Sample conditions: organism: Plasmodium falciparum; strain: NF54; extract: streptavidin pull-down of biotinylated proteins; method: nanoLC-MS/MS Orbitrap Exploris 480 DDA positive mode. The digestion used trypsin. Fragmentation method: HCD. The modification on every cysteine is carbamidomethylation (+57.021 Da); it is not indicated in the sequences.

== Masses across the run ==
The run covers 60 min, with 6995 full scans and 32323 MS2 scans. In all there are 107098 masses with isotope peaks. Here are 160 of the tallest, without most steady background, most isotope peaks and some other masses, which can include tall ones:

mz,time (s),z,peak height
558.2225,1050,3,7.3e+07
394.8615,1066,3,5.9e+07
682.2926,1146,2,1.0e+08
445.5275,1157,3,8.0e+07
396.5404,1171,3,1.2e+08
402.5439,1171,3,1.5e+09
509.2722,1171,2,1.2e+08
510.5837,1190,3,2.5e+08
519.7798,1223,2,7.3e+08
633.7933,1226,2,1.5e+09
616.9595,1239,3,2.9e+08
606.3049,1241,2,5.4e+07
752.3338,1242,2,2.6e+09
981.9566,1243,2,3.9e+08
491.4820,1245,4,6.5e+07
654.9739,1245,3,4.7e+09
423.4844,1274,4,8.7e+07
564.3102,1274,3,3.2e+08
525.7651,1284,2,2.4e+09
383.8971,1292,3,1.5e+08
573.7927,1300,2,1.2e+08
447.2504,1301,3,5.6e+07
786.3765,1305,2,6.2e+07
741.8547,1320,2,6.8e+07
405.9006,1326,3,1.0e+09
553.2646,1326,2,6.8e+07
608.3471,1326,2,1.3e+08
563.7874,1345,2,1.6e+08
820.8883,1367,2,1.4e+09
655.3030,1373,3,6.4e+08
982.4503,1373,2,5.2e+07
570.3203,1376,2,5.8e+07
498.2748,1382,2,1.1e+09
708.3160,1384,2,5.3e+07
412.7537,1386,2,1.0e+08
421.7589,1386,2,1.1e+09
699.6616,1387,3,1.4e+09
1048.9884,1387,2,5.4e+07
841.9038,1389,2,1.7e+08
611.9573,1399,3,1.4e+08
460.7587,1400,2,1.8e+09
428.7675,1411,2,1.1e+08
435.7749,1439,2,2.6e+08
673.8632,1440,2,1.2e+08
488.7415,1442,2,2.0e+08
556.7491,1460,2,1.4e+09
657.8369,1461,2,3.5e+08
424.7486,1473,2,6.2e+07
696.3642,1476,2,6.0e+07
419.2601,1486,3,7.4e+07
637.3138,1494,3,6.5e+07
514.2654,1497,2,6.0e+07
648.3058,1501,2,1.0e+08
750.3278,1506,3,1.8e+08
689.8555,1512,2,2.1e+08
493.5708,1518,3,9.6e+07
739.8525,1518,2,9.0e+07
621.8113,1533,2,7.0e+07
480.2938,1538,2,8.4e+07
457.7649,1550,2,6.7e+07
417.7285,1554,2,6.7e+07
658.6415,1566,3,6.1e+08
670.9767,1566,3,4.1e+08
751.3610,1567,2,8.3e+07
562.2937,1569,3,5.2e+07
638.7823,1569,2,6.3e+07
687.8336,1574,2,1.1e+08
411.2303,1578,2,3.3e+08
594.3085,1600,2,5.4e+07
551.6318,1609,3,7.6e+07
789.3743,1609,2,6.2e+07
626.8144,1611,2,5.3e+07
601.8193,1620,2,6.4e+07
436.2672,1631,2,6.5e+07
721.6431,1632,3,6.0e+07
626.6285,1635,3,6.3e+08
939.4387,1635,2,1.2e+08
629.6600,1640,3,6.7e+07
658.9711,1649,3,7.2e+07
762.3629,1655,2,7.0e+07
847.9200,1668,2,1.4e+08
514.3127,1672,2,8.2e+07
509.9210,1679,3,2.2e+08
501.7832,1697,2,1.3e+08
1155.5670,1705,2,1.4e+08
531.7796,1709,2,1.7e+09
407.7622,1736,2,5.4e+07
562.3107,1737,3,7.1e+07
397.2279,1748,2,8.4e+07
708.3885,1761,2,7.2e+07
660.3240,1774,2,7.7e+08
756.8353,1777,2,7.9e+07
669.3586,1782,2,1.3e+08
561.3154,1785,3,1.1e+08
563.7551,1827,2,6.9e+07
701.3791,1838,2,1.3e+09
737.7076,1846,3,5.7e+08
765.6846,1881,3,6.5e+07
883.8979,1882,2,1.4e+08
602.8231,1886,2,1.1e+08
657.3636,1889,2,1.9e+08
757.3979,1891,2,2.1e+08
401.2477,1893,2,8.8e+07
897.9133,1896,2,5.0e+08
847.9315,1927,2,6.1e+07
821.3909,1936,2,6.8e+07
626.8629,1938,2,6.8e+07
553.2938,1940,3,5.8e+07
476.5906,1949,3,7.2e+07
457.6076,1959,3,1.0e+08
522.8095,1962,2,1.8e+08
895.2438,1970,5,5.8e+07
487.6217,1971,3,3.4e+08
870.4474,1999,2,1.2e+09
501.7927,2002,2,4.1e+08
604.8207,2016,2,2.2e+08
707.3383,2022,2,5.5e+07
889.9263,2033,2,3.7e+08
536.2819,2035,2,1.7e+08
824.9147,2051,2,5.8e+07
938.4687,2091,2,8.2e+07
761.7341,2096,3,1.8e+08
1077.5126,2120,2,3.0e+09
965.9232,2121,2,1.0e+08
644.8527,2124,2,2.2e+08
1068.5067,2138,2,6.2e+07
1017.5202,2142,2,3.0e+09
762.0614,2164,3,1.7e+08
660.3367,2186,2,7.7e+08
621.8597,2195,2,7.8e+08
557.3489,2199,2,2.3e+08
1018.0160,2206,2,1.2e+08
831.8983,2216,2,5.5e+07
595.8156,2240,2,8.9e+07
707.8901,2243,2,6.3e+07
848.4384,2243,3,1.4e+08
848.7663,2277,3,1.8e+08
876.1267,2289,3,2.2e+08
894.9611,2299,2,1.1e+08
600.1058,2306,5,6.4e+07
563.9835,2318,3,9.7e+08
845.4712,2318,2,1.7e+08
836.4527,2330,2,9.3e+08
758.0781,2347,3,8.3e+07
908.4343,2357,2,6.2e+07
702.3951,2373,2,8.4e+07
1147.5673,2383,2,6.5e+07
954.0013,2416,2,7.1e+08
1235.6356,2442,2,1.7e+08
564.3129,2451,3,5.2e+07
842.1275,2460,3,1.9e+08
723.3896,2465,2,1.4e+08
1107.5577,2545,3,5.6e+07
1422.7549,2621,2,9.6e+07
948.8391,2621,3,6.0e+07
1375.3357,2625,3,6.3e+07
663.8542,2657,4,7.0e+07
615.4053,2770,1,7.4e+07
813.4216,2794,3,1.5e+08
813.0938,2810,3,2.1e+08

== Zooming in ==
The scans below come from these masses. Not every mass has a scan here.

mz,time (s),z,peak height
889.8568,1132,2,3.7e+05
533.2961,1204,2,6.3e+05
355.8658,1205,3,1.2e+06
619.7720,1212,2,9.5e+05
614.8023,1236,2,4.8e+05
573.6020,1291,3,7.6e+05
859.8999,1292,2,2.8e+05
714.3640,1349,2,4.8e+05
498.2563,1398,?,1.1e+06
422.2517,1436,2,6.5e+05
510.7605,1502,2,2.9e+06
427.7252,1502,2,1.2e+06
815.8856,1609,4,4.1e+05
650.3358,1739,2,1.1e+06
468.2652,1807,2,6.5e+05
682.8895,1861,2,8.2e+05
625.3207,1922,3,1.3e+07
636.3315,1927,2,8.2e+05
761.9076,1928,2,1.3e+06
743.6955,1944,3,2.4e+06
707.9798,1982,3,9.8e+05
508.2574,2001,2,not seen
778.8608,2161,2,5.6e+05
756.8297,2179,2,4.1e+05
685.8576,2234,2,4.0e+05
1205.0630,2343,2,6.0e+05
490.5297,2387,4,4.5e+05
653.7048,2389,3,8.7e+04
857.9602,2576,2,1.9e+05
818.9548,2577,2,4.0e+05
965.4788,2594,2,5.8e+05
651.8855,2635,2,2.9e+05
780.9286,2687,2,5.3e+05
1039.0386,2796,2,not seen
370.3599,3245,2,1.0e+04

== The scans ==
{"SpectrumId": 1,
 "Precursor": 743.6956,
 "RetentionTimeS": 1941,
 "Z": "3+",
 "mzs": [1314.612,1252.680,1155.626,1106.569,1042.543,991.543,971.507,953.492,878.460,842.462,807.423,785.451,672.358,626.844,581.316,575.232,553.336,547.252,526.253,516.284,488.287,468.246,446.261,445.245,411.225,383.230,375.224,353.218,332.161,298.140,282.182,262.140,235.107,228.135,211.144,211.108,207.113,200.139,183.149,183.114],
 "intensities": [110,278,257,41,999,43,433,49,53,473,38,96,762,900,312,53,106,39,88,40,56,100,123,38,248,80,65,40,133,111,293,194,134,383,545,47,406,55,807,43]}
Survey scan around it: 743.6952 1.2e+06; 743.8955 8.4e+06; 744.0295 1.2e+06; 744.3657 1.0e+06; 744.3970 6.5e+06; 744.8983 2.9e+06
Likeliest peptide: LNIPAENYPFCTIDPHEAK
ID confidence: 60%
Ion assignments:
228.135 b2
1314.612 y11
200.139 a2
211.108 b2-NH3

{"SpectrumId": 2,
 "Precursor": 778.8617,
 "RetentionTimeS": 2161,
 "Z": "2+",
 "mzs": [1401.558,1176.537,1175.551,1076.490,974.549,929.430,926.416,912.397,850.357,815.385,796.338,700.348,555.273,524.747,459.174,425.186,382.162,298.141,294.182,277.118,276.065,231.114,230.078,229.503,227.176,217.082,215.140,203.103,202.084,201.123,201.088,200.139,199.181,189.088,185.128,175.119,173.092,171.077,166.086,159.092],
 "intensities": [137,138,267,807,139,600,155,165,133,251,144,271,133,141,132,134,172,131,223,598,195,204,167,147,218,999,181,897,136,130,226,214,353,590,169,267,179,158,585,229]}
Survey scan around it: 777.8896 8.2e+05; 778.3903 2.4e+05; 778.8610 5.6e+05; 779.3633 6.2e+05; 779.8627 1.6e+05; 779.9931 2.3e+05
Likeliest peptide: KIDDEVDNFVSEF
ID confidence: 99%
Ion assignments:
1076.490 b9
929.430 b8
277.118 y2-H2O
166.086 y1
700.348 b6
1175.551 b10
815.385 b7
382.162 y3
912.397 b8-NH3
459.174 int DDEV

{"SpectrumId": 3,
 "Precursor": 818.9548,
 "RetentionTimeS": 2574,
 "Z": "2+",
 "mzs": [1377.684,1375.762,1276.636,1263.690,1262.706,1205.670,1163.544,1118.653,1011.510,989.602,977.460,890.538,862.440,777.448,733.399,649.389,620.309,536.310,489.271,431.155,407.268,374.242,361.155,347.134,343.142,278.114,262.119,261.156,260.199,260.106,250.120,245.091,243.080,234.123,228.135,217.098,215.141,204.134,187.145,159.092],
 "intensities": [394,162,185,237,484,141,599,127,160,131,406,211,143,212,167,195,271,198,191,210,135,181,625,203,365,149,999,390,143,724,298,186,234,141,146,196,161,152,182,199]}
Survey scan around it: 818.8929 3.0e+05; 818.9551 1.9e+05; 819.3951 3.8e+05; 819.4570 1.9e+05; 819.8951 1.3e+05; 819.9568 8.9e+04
Likeliest peptide: FNIGSEVIQIEFLK
ID confidence: 99%
Ion assignments:
262.119 b2
1262.706 y11
1377.684 b12
777.448 y6
890.538 y7
536.310 y4
649.389 y5
245.091 b2-NH3
1375.762 y12
260.199 y2
234.123 a2
1205.670 y10
407.268 y3
989.602 y8
1118.653 y9
Apparently also in the isolation window: MQTLWDEIMDINK (2+, m/z 818.89): b2 260.106, y2 261.156, b3 361.155, y3 374.242, y5 620.309, y7 862.440, y8 977.460, y9 1163.544

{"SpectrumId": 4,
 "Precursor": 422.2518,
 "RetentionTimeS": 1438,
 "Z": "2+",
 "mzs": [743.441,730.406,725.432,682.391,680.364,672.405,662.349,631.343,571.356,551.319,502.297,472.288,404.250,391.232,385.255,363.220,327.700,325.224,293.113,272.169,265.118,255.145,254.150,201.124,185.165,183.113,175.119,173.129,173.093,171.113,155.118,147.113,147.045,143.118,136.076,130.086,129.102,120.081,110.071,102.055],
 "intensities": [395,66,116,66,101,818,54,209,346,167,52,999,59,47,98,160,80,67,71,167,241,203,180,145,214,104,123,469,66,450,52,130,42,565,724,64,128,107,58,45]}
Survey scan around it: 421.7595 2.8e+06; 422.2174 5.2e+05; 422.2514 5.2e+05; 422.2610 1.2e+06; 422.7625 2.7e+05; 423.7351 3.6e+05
Likeliest peptide: LVEVLDR
ID confidence: 85%
Ion assignments:
185.165 a2
631.343 y5
175.119 y1
730.406 y6
502.297 y4
102.055 immonium E

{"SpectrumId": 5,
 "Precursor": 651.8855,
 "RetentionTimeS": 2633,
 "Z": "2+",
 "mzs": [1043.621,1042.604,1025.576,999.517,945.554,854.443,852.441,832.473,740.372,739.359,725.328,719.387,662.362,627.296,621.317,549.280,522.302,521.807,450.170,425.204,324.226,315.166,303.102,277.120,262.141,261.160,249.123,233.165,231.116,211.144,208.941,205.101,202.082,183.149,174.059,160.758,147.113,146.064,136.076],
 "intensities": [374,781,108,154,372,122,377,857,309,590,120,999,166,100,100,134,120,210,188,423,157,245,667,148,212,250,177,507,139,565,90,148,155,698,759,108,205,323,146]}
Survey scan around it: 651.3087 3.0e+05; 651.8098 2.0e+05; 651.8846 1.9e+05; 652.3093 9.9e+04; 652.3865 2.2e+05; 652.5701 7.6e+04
Likeliest peptide: FLPLLGLCTLR
ID confidence: 99%
Ion assignments:
719.387 y6
832.473 y7
1042.604 y9
233.165 a2
945.554 y8
261.160 b2
521.807 y9(2+)
662.362 y5
324.226 int LPL
549.280 y4
1025.576 y9-NH3

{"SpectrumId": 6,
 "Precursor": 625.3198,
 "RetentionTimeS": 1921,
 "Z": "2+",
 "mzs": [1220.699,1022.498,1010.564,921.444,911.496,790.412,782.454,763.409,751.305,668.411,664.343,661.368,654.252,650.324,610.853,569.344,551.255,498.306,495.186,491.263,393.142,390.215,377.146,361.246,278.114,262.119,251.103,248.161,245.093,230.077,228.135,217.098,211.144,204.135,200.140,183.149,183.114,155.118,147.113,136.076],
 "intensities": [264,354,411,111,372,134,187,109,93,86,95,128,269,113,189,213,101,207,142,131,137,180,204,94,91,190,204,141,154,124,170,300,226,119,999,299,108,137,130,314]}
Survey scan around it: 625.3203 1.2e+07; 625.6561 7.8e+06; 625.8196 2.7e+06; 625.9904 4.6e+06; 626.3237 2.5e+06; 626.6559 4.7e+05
Likeliest peptide: NITMEGLTWGK
ID confidence: 99%
Ion assignments:
200.140 a2
1022.498 y9
390.215 y3
228.135 b2
790.412 y7
491.263 y4
147.113 y1
661.368 y6
204.135 y2
921.444 y8
Apparently also in the isolation window: FNDYNPLVENVAHITK (3+, m/z 625.32): y2 248.161, b2 262.119, y3 361.246, b3 377.146, y4 498.306, y5 569.344, b5 654.252, y6 668.411, b6 751.305, y7 782.454, y8 911.496, y9 1010.564, y11 1220.699

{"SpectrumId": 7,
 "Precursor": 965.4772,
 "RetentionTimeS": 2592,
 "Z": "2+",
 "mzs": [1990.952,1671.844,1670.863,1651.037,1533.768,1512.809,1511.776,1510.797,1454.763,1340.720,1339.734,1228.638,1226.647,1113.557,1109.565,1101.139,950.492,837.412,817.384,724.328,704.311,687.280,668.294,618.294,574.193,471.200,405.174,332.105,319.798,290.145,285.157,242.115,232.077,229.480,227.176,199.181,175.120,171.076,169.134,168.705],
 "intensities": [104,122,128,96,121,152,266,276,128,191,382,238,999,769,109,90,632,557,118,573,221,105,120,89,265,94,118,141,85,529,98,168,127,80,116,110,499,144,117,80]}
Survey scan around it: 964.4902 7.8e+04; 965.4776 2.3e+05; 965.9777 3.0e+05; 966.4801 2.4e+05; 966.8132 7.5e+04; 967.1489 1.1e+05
Likeliest peptide: STACGNILYILGYVDDR
ID confidence: 99%
Ion assignments:
1226.647 y10
1113.557 y9
950.492 y8
724.328 y6
837.412 y7
290.145 y2
175.120 y1
1339.734 y11
1510.797 y13
574.193 b6-NH3
704.311 b7
242.115 b3-H2O
171.076 b2-H2O
332.105 int CGN
232.077 int AC
405.174 y3
817.384 b8
227.176 int IL
199.181 int IL-CO
687.280 b7-NH3
285.157 int GNI

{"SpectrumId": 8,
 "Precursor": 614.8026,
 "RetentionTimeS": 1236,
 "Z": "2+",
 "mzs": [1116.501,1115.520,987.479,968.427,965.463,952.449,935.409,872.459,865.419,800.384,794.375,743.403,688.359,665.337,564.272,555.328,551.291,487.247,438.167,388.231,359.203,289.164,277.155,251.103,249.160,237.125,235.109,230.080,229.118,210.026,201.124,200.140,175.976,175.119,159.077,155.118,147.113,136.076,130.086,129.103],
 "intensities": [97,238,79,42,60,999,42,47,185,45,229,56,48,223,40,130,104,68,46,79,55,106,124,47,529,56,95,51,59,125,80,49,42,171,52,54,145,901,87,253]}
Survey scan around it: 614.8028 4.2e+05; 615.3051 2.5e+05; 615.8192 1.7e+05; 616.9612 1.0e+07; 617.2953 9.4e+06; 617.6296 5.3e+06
Likeliest peptide: IYSAENYVNR
ID confidence: 99%
Ion assignments:
952.449 y8
136.076 immonium Y
249.160 a2
1115.520 y9
794.375 y6
665.337 y5
865.419 y7
175.119 y1
277.155 b2
289.164 y2
551.291 y4
388.231 y3
159.077 int SA
251.103 int YS
564.272 b5
Apparently also in the isolation window: GALDESTPVPSR (2+, m/z 614.81): y3 359.203, y5 555.328, y7 743.403, y9 987.479

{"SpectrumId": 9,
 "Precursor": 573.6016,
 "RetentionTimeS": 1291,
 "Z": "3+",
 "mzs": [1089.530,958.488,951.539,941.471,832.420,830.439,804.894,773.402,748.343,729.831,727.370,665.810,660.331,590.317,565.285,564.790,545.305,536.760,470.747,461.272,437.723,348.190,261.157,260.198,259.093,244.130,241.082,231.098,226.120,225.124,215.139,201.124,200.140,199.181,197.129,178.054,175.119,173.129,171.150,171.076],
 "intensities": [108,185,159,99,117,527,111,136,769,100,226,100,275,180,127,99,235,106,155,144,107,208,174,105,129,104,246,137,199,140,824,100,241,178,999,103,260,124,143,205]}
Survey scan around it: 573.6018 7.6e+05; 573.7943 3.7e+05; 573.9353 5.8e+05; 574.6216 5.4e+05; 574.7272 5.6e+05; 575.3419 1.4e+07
Likeliest peptide: EIEEENTFHEISNK
ID confidence: 99%
Ion assignments:
215.139 a2
727.370 y6
348.190 y3
590.317 y5
261.157 y2
461.272 y4
225.124 b2-H2O
1089.530 y9
437.723 y7(2+)
536.760 y9-NH3(2+)
244.130 y2-NH3
729.831 b12(2+)
665.810 y11-NH3(2+)

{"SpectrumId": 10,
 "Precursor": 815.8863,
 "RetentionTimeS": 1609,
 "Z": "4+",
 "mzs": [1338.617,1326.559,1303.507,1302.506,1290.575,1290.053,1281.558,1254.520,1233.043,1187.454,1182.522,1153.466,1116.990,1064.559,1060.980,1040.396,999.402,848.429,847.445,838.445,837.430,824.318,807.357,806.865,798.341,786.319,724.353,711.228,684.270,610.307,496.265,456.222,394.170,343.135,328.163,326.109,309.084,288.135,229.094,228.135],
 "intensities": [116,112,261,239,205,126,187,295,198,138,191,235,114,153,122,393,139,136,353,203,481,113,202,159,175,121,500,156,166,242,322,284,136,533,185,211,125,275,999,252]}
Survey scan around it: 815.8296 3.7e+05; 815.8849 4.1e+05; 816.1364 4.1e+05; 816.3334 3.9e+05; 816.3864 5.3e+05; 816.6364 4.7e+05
Likeliest peptide: NNNIILNTDQTNSEHNNMENIINNPSHR
ID confidence: 90%
Ion assignments:
229.094 b2
343.135 b3
724.353 y6
837.430 y7
496.265 y4
456.222 b4
228.135 int NI
610.307 y5
326.109 b3-NH3
1233.043 y21(2+)
1182.522 y20(2+)
1281.558 y22-NH3(2+)
1064.559 y9
1290.053 y22(2+)
1060.980 y18(2+)
1338.617 b12-NH3

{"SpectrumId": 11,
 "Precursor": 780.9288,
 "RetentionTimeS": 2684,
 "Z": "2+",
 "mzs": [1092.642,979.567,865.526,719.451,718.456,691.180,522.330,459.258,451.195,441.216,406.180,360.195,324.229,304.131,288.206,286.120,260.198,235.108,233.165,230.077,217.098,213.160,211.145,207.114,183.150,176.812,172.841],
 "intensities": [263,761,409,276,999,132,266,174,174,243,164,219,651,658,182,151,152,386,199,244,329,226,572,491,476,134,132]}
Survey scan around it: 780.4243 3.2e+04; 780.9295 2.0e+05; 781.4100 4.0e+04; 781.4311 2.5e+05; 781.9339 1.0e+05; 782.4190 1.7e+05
Likeliest peptide: FSSFINFPVYVLK
ID confidence: 99%
Ion assignments:
718.456 y6
979.567 y8
304.131 b3-H2O
207.114 a2
865.526 y7
235.108 b2
217.098 b2-H2O
522.330 y4
1092.642 y9
213.160 int VL
360.195 int PVY
451.195 b4-H2O
260.198 y2

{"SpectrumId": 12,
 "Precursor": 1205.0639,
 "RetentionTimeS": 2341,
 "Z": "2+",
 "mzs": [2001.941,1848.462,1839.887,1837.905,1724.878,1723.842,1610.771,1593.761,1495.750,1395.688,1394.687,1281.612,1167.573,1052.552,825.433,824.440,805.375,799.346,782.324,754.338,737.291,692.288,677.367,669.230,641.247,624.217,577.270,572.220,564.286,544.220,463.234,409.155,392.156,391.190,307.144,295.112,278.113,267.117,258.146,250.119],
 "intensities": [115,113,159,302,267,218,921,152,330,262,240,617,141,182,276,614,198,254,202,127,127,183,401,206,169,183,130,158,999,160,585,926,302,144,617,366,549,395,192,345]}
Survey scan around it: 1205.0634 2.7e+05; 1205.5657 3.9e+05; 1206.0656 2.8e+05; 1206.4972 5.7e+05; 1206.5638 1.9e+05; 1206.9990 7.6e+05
Likeliest peptide: MYNYNIDTLNDDIFITGVCK
ID confidence: 99%
Ion assignments:
564.286 y5
409.155 b3
1610.771 y14
1281.612 y11
307.144 y2
824.440 y7
463.234 y4
278.113 int YN
677.367 y6
267.117 a2
295.112 b2
250.119 int YN-CO
1495.750 y13
1837.905 y16
392.156 int NYN
799.346 b6
669.230 b5-NH3
782.324 b6-NH3
258.146 int TGV
1052.552 y9
544.220 a4
572.220 b4
1593.761 y14-NH3
1167.573 y10

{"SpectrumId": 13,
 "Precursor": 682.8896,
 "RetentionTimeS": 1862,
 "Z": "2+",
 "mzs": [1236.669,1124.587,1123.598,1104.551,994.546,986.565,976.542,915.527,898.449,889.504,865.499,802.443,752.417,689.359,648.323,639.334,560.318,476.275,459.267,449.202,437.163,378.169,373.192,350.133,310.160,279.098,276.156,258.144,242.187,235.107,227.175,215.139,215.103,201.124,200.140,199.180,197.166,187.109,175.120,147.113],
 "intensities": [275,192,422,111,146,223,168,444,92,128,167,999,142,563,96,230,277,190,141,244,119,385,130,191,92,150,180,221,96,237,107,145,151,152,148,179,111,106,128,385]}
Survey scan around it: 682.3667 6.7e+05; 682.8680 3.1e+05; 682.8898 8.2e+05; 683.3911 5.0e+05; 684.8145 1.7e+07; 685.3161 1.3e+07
Likeliest peptide: KLEEILYSIEK
ID confidence: 99%
Ion assignments:
1123.598 y9
147.113 y1
1236.669 y10
639.334 y5
258.144 y2-H2O
476.275 y4
276.156 y2
976.542 b8
865.499 y7
994.546 y8
752.417 y6
889.504 b7
242.187 b2
Apparently also in the isolation window: VDYAIIETGIGGR (2+, m/z 682.37): y1 175.120, b2 215.103, b3 378.169, b4 449.202, y5 459.267, y6 560.318, y7 689.359, y8 802.443, y9 915.527, y10 986.565

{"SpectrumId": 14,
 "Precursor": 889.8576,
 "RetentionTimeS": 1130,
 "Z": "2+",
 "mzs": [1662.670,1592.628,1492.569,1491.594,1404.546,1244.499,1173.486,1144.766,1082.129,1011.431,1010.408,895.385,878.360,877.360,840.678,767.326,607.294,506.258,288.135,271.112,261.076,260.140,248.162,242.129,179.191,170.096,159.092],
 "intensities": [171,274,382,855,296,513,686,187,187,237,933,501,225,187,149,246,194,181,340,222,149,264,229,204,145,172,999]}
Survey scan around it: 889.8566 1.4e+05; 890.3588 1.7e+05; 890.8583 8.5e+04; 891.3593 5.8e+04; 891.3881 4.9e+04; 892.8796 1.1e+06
Likeliest peptide: WTSCAYDQCTEETK
ID confidence: 99%
Ion assignments:
159.092 immonium W
1010.408 y8
1173.486 y9
895.385 y7
288.135 b2
1404.546 y11
1592.628 y13
260.140 a2
767.326 y6
248.162 y2
878.360 y7-NH3
607.294 y5

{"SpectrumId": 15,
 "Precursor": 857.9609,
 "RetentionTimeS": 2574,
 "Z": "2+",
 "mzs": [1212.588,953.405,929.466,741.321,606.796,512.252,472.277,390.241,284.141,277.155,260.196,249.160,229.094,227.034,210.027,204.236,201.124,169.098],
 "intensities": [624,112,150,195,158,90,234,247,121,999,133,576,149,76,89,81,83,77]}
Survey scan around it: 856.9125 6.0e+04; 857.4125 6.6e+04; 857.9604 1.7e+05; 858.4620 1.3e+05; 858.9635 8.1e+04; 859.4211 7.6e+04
Likeliest peptide: YIILPWIDNDPDIK
ID confidence: 90%
Ion assignments:
277.155 b2
1212.588 y10
249.160 a2
390.241 b3
472.277 y4
741.321 int PWIDND
606.796 y10(2+)
929.466 y8
260.196 y2
284.141 int PW
512.252 int PWID

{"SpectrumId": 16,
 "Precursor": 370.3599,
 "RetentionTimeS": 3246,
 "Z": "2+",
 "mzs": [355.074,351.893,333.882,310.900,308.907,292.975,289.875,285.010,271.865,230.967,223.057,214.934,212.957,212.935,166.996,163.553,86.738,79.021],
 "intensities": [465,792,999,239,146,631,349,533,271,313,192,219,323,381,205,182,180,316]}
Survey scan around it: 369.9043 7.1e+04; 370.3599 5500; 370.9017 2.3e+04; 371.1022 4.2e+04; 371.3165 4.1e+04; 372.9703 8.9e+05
Likeliest peptide: no reliable match

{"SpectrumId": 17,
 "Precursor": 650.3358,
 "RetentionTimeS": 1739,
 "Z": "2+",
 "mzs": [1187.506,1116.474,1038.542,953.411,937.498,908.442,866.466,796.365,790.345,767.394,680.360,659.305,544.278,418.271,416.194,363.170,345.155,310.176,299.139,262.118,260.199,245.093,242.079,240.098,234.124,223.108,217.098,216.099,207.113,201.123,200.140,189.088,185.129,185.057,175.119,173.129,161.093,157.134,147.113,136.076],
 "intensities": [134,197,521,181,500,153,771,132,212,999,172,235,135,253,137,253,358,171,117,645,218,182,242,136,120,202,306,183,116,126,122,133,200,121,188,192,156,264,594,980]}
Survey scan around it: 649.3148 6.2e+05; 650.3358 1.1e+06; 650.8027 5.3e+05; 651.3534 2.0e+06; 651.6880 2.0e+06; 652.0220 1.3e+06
Likeliest peptide: FNTAVSFDGTIK
ID confidence: 99%
Ion assignments:
767.394 y7
866.466 y8
262.118 b2
147.113 y1
1038.542 y10
937.498 y9
345.155 b3-H2O
363.170 b3
418.271 y4
260.199 y2
216.099 int NT
245.093 b2-NH3
680.360 y6
416.194 b4-H2O
234.124 a2

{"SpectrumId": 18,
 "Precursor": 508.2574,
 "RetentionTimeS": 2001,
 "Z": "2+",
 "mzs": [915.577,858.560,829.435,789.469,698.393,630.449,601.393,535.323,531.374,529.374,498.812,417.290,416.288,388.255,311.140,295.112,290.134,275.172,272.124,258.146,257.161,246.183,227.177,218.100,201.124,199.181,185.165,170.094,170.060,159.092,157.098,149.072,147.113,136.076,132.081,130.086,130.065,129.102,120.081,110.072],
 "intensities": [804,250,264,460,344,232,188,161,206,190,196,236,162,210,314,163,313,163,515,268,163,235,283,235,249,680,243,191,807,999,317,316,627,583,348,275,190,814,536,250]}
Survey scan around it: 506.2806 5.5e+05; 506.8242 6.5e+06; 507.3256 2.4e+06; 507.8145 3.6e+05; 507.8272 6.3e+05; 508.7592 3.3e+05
Likeliest peptide: WMYFLQK
ID confidence: 99%
Ion assignments:
159.092 immonium W
129.102 y1-H2O
147.113 y1
136.076 immonium Y
120.081 immonium F
698.393 y5
290.134 a2
130.086 y1-NH3
258.146 y2-NH3
829.435 y6
388.255 y3
275.172 y2
257.161 y2-H2O
535.323 y4

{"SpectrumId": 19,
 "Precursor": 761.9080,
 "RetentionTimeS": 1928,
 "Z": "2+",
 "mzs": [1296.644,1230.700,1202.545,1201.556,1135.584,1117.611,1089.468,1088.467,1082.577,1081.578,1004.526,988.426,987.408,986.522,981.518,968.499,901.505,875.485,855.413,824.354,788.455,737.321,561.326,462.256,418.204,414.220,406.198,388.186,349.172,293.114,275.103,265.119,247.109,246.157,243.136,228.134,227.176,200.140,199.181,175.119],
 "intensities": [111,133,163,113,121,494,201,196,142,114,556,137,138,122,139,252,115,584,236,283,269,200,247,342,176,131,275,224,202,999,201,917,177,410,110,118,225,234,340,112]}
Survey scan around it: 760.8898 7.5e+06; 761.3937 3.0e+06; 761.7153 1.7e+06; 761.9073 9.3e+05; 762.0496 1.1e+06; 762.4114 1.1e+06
Likeliest peptide: EYILESGAVVLSDK
ID confidence: 99%
Ion assignments:
293.114 b2
265.119 a2
875.485 y9
1004.526 y10
1117.611 y11
462.256 y4
199.181 int IL-CO
406.198 b3
788.455 y8
561.326 y5
227.176 int IL
388.186 b3-H2O
349.172 y3
275.103 b2-H2O
1230.700 y12
986.522 y10-H2O
228.134 int GAV
243.136 int LE

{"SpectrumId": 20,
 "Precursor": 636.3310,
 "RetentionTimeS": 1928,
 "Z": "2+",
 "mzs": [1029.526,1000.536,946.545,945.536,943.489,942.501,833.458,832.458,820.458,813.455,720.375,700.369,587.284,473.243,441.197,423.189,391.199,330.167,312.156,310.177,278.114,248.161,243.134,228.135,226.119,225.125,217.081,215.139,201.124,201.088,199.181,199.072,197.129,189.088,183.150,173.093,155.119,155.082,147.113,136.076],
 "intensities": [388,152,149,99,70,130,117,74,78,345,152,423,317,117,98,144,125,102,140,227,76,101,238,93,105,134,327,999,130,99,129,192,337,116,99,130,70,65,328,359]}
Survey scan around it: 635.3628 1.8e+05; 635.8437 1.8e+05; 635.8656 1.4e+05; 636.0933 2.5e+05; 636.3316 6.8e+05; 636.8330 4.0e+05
Likeliest peptide: ELSEILNYYK
ID confidence: 99%
Ion assignments:
215.139 a2
700.369 y5
1029.526 y8
136.076 immonium Y
813.455 y6
147.113 y1
217.081 int SE
587.284 y4
243.134 b2
310.177 y2
199.072 int SE-H2O
312.156 b3-H2O
225.125 b2-H2O
201.124 int LS
942.501 y7
391.199 int LNY
473.243 y3
189.088 int SE-CO
330.167 b3
441.197 b4-H2O
228.135 int LN
278.114 int NY

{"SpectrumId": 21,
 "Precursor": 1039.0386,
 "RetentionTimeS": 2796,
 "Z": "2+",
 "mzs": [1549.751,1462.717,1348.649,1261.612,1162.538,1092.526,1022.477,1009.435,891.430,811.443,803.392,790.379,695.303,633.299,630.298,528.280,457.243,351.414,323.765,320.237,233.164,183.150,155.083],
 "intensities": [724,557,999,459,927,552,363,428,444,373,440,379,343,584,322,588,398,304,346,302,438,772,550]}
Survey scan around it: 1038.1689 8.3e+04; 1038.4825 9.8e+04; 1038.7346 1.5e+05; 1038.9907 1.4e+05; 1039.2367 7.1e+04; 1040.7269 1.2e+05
Likeliest peptide: FLGPISISVAVSDDFAFYK selected as M+1
ID confidence: 90%
Ion assignments:
1348.649 y12
1162.538 y10
528.280 y4
1261.612 y11
233.164 a2
457.243 y3
790.379 y6

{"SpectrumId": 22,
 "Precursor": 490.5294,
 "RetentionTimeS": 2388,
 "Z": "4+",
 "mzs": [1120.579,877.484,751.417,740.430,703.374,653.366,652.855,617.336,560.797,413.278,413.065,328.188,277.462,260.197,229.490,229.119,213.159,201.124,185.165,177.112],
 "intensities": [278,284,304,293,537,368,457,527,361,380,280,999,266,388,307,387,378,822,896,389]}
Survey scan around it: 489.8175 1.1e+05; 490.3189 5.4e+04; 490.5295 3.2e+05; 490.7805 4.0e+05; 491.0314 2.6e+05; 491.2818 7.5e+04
Likeliest peptide: LVDLLTALNEHIEHTIK
ID confidence: 99%
Ion assignments:
328.188 b3
185.165 a2
201.124 int DL-CO
703.374 y12(2+)
617.336 y10(2+)
652.855 y11(2+)
260.197 y2
229.119 int DL
213.159 b2
560.797 y9(2+)
751.417 y13-NH3(2+)
740.430 y6
877.484 y7
1120.579 y9

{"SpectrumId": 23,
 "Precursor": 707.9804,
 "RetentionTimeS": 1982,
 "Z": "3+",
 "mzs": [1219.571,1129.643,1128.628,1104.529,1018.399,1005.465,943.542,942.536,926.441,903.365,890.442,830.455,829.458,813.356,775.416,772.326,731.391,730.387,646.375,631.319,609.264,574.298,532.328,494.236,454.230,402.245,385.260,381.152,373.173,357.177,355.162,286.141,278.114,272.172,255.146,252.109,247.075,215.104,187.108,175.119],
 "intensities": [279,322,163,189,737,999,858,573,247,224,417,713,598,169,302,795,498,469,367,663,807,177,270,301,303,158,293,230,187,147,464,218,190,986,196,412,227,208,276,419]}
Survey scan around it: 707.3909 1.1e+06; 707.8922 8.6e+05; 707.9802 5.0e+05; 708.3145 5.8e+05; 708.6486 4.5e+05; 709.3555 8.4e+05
Likeliest peptide: HNEIDYMDVDDENFLPR
ID confidence: 99%
Ion assignments:
1005.465 y8
272.172 y2
609.264 b5
772.326 b6
1018.399 b8
175.119 y1
890.442 y7
252.109 b2
646.375 y5
775.416 y6
494.236 b4
385.260 y3
1219.571 y10
187.108 int DV-CO
532.328 y4
381.152 b3
247.075 int MD
903.365 b7
215.104 int DV
255.146 y2-NH3
1104.529 y9
357.177 int NEI
Apparently also in the isolation window: DGISVIVVGGDINR (2+, m/z 707.39): b3 286.141, b4 373.173, y3 402.245, y5 574.298, y6 631.319, y7 730.387, y8 829.458, y9 942.536

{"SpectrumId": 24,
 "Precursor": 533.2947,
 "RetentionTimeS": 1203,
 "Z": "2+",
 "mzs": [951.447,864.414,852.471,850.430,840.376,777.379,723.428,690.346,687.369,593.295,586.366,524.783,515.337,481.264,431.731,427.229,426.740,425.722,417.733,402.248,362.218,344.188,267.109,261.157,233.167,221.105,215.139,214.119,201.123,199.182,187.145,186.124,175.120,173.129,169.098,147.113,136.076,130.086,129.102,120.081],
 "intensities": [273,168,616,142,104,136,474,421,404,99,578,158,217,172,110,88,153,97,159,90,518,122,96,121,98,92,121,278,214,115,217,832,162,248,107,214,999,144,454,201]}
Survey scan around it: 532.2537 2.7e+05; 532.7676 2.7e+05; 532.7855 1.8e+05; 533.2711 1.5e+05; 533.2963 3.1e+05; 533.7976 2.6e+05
Likeliest peptide: NVEHALNLR
ID confidence: 99%
Ion assignments:
186.124 a2
852.471 y7
586.366 y5
362.218 y6(2+)
723.428 y6
214.119 b2
515.337 y4
175.120 y1
417.733 y7-H2O(2+)
524.783 p-NH3(2+)
426.740 y7(2+)
267.109 int EH
402.248 y3

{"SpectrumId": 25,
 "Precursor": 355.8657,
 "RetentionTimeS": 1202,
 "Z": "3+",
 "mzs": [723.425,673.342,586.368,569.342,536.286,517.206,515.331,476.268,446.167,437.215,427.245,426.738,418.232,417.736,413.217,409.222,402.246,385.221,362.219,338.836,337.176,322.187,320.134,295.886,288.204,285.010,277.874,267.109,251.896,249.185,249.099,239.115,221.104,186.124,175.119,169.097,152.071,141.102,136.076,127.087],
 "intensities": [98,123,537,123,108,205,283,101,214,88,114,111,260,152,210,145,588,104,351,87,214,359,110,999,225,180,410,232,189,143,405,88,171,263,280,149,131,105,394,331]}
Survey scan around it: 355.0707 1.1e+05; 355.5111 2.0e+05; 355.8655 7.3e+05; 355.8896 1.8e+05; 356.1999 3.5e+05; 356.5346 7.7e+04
Same neutral mass as scan 24, in a different charge state and at about the same time. The peaks in common include that scan's y1, y3, y4, y5, y6, y6(2+) and y7(2+).
Likeliest peptide: NVEHALNLR
ID confidence: 99%
Ion assignments:
402.246 y3
586.368 y5
322.187 int HAL
362.219 y6(2+)
515.331 y4
175.119 y1
186.124 a2
288.204 y2
417.736 y7-H2O(2+)
569.342 y5-NH3
426.738 y7(2+)
385.221 y3-NH3
476.268 y8(2+)
723.425 y6
437.215 int VEHA

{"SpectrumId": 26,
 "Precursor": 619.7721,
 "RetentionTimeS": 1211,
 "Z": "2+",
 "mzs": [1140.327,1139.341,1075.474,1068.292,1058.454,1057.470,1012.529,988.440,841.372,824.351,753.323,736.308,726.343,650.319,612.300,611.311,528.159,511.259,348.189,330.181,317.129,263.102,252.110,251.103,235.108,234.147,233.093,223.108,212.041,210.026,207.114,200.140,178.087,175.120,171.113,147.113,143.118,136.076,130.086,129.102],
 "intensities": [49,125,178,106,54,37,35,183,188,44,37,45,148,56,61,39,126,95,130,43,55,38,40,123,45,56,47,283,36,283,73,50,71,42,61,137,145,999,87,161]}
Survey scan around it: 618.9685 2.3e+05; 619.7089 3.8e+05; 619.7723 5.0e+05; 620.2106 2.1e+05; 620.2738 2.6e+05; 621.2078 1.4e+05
Likeliest peptide: YSFDNTYNSK
ID confidence: 99%
Ion assignments:
136.076 immonium Y
223.108 a2
841.372 y7
988.440 y8
1075.474 y9
129.102 y1-H2O
726.343 y6
147.113 y1
348.189 y3
251.103 b2
130.086 y1-NH3
207.114 int SF-CO
612.300 y5
234.147 y2
1058.454 y9-NH3
233.093 b2-H2O
235.108 int SF
824.351 y7-NH3
330.181 y3-H2O
263.102 int FD
1057.470 y9-H2O

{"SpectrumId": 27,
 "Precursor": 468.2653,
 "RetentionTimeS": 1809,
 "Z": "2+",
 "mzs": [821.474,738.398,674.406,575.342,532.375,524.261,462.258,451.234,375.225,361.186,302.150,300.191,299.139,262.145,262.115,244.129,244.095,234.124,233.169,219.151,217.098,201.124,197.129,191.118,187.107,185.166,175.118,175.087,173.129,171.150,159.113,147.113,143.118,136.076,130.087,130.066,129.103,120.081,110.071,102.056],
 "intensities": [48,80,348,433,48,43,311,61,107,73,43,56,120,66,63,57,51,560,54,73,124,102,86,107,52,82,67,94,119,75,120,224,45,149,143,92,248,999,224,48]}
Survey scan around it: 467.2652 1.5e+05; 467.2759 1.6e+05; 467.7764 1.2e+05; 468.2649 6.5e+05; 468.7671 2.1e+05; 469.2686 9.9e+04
Likeliest peptide: NFVISLDK
ID confidence: 99%
Ion assignments:
120.081 immonium F
234.124 a2
575.342 y5
674.406 y6
462.258 y4
129.103 y1-H2O
147.113 y1
130.087 y1-NH3
173.129 int IS-CO
375.225 y3
201.124 int IS
361.186 b3
262.115 b2
244.129 y2-H2O
300.191 int VIS
821.474 y7

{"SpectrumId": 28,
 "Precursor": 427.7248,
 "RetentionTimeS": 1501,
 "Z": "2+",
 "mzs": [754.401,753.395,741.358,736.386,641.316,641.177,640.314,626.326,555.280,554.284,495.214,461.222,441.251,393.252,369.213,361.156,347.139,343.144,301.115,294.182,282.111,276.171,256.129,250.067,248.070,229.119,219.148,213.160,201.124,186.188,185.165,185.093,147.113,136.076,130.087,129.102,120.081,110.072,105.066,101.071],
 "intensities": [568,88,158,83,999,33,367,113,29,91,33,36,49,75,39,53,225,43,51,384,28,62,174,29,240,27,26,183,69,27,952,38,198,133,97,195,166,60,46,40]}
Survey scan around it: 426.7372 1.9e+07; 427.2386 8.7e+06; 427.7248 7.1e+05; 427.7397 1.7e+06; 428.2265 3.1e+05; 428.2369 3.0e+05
Likeliest peptide: IDGQFFK
ID confidence: 90%
Ion assignments:
294.182 y2
147.113 y1
129.102 y1-H2O
120.081 immonium F
741.358 y6
626.326 y5
130.087 y1-NH3
201.124 a2
276.171 y2-H2O
441.251 y3
101.071 immonium Q
229.119 b2

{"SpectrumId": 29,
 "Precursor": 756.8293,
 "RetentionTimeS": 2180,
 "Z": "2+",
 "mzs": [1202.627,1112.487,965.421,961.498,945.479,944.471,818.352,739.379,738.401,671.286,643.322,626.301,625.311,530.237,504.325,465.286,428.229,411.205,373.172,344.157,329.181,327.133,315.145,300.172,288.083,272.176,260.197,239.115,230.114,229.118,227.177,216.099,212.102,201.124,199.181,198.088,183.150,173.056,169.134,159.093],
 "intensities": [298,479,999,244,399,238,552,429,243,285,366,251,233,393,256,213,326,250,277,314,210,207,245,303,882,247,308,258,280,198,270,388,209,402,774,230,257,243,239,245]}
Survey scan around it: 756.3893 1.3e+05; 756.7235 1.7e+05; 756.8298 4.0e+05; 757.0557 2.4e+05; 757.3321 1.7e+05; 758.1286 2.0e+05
Likeliest peptide: GDDLFFFNCSYK
ID confidence: 99%
Ion assignments:
965.421 y7
288.083 b3
818.352 y6
1112.487 y8
671.286 y5
173.056 b2

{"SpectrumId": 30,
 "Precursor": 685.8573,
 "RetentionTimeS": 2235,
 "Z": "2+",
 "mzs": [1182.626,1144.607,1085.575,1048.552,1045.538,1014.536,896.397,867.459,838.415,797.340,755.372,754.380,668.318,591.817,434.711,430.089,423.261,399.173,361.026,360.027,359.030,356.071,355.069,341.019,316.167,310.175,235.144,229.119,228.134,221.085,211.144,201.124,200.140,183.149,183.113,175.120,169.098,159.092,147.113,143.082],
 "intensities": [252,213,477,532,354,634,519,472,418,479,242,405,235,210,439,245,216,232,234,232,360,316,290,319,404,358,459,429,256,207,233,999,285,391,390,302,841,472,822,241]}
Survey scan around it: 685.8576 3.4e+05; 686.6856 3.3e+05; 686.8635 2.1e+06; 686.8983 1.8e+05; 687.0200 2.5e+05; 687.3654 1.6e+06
Likeliest peptide: STPAFLYEMALK
ID confidence: 99%
Ion assignments:
147.113 y1
1014.536 y8
1085.575 y9
867.459 y7
754.380 y6
316.167 int PAF
1182.626 y10
591.817 y10(2+)

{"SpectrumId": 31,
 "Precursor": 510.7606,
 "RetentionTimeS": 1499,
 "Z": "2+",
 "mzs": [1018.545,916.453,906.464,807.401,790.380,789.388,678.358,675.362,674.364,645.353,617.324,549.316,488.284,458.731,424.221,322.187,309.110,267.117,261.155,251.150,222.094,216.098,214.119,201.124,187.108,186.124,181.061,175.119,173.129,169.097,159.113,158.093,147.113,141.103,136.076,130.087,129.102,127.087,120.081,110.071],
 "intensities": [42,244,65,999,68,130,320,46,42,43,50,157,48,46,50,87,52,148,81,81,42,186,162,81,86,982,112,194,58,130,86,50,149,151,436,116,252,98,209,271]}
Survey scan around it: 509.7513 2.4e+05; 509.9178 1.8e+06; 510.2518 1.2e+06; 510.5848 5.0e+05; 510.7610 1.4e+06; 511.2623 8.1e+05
Likeliest peptide: NVEENIFR
ID confidence: 99%
Ion assignments:
807.401 y6
186.124 a2
678.358 y5
120.081 immonium F
175.119 y1
214.119 b2
549.316 y4
789.388 y6-H2O
322.187 y2
790.380 y6-NH3
906.464 y7
158.093 y1-NH3

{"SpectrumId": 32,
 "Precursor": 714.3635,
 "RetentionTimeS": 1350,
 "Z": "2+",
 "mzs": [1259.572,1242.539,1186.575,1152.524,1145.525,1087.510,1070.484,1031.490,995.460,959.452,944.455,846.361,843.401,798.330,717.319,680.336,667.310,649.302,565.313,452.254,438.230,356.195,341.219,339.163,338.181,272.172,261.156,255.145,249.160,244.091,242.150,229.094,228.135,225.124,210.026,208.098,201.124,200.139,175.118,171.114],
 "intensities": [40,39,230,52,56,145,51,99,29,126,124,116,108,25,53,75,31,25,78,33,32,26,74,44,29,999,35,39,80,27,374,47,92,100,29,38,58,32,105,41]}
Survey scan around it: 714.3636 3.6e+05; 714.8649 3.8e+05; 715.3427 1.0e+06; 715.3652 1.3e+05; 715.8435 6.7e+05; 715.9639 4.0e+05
Likeliest peptide: IQVQLENESDPR
ID confidence: 99%
Ion assignments:
272.172 y2
242.150 b2
1186.575 y10
1087.510 y9
959.452 y8
846.361 y7
175.118 y1
225.124 b2-NH3
228.135 int QV
341.219 b3
717.319 y6
1070.484 y9-NH3
255.145 y2-NH3
452.254 b4-NH3
200.139 int QV-CO
244.091 int EN
356.195 int QVQ
649.302 y11-NH3(2+)

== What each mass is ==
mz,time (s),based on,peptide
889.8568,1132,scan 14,WTSCAYDQCTEETK
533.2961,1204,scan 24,NVEHALNLR
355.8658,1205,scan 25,NVEHALNLR
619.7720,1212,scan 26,YSFDNTYNSK
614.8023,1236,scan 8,IYSAENYVNR
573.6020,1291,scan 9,EIEEENTFHEISNK
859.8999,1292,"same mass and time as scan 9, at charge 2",EIEEENTFHEISNK
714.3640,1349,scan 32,IQVQLENESDPR
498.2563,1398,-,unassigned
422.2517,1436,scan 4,LVEVLDR
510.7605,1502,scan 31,NVEENIFR
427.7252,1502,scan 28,IDGQFFK
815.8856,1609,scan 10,NNNIILNTDQTNSEHNNMENIINNPSHR
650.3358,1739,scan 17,FNTAVSFDGTIK
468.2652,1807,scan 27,NFVISLDK
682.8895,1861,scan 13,KLEEILYSIEK
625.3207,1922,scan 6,NITMEGLTWGK
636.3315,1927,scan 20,ELSEILNYYK
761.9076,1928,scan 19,EYILESGAVVLSDK
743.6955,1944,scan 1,LNIPAENYPFCTIDPHEAK (uncertain)
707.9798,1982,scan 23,HNEIDYMDVDDENFLPR
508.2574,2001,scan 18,WMYFLQK
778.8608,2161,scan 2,KIDDEVDNFVSEF
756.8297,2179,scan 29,GDDLFFFNCSYK
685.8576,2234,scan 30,STPAFLYEMALK
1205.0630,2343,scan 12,MYNYNIDTLNDDIFITGVCK
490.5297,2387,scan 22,LVDLLTALNEHIEHTIK
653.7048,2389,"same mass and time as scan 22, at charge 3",LVDLLTALNEHIEHTIK
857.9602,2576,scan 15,YIILPWIDNDPDIK
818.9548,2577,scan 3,FNIGSEVIQIEFLK
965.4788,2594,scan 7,STACGNILYILGYVDDR
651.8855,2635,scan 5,FLPLLGLCTLR
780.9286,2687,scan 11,FSSFINFPVYVLK
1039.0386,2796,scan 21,FLGPISISVAVSDDFAFYK selected as M+1
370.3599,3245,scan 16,unassigned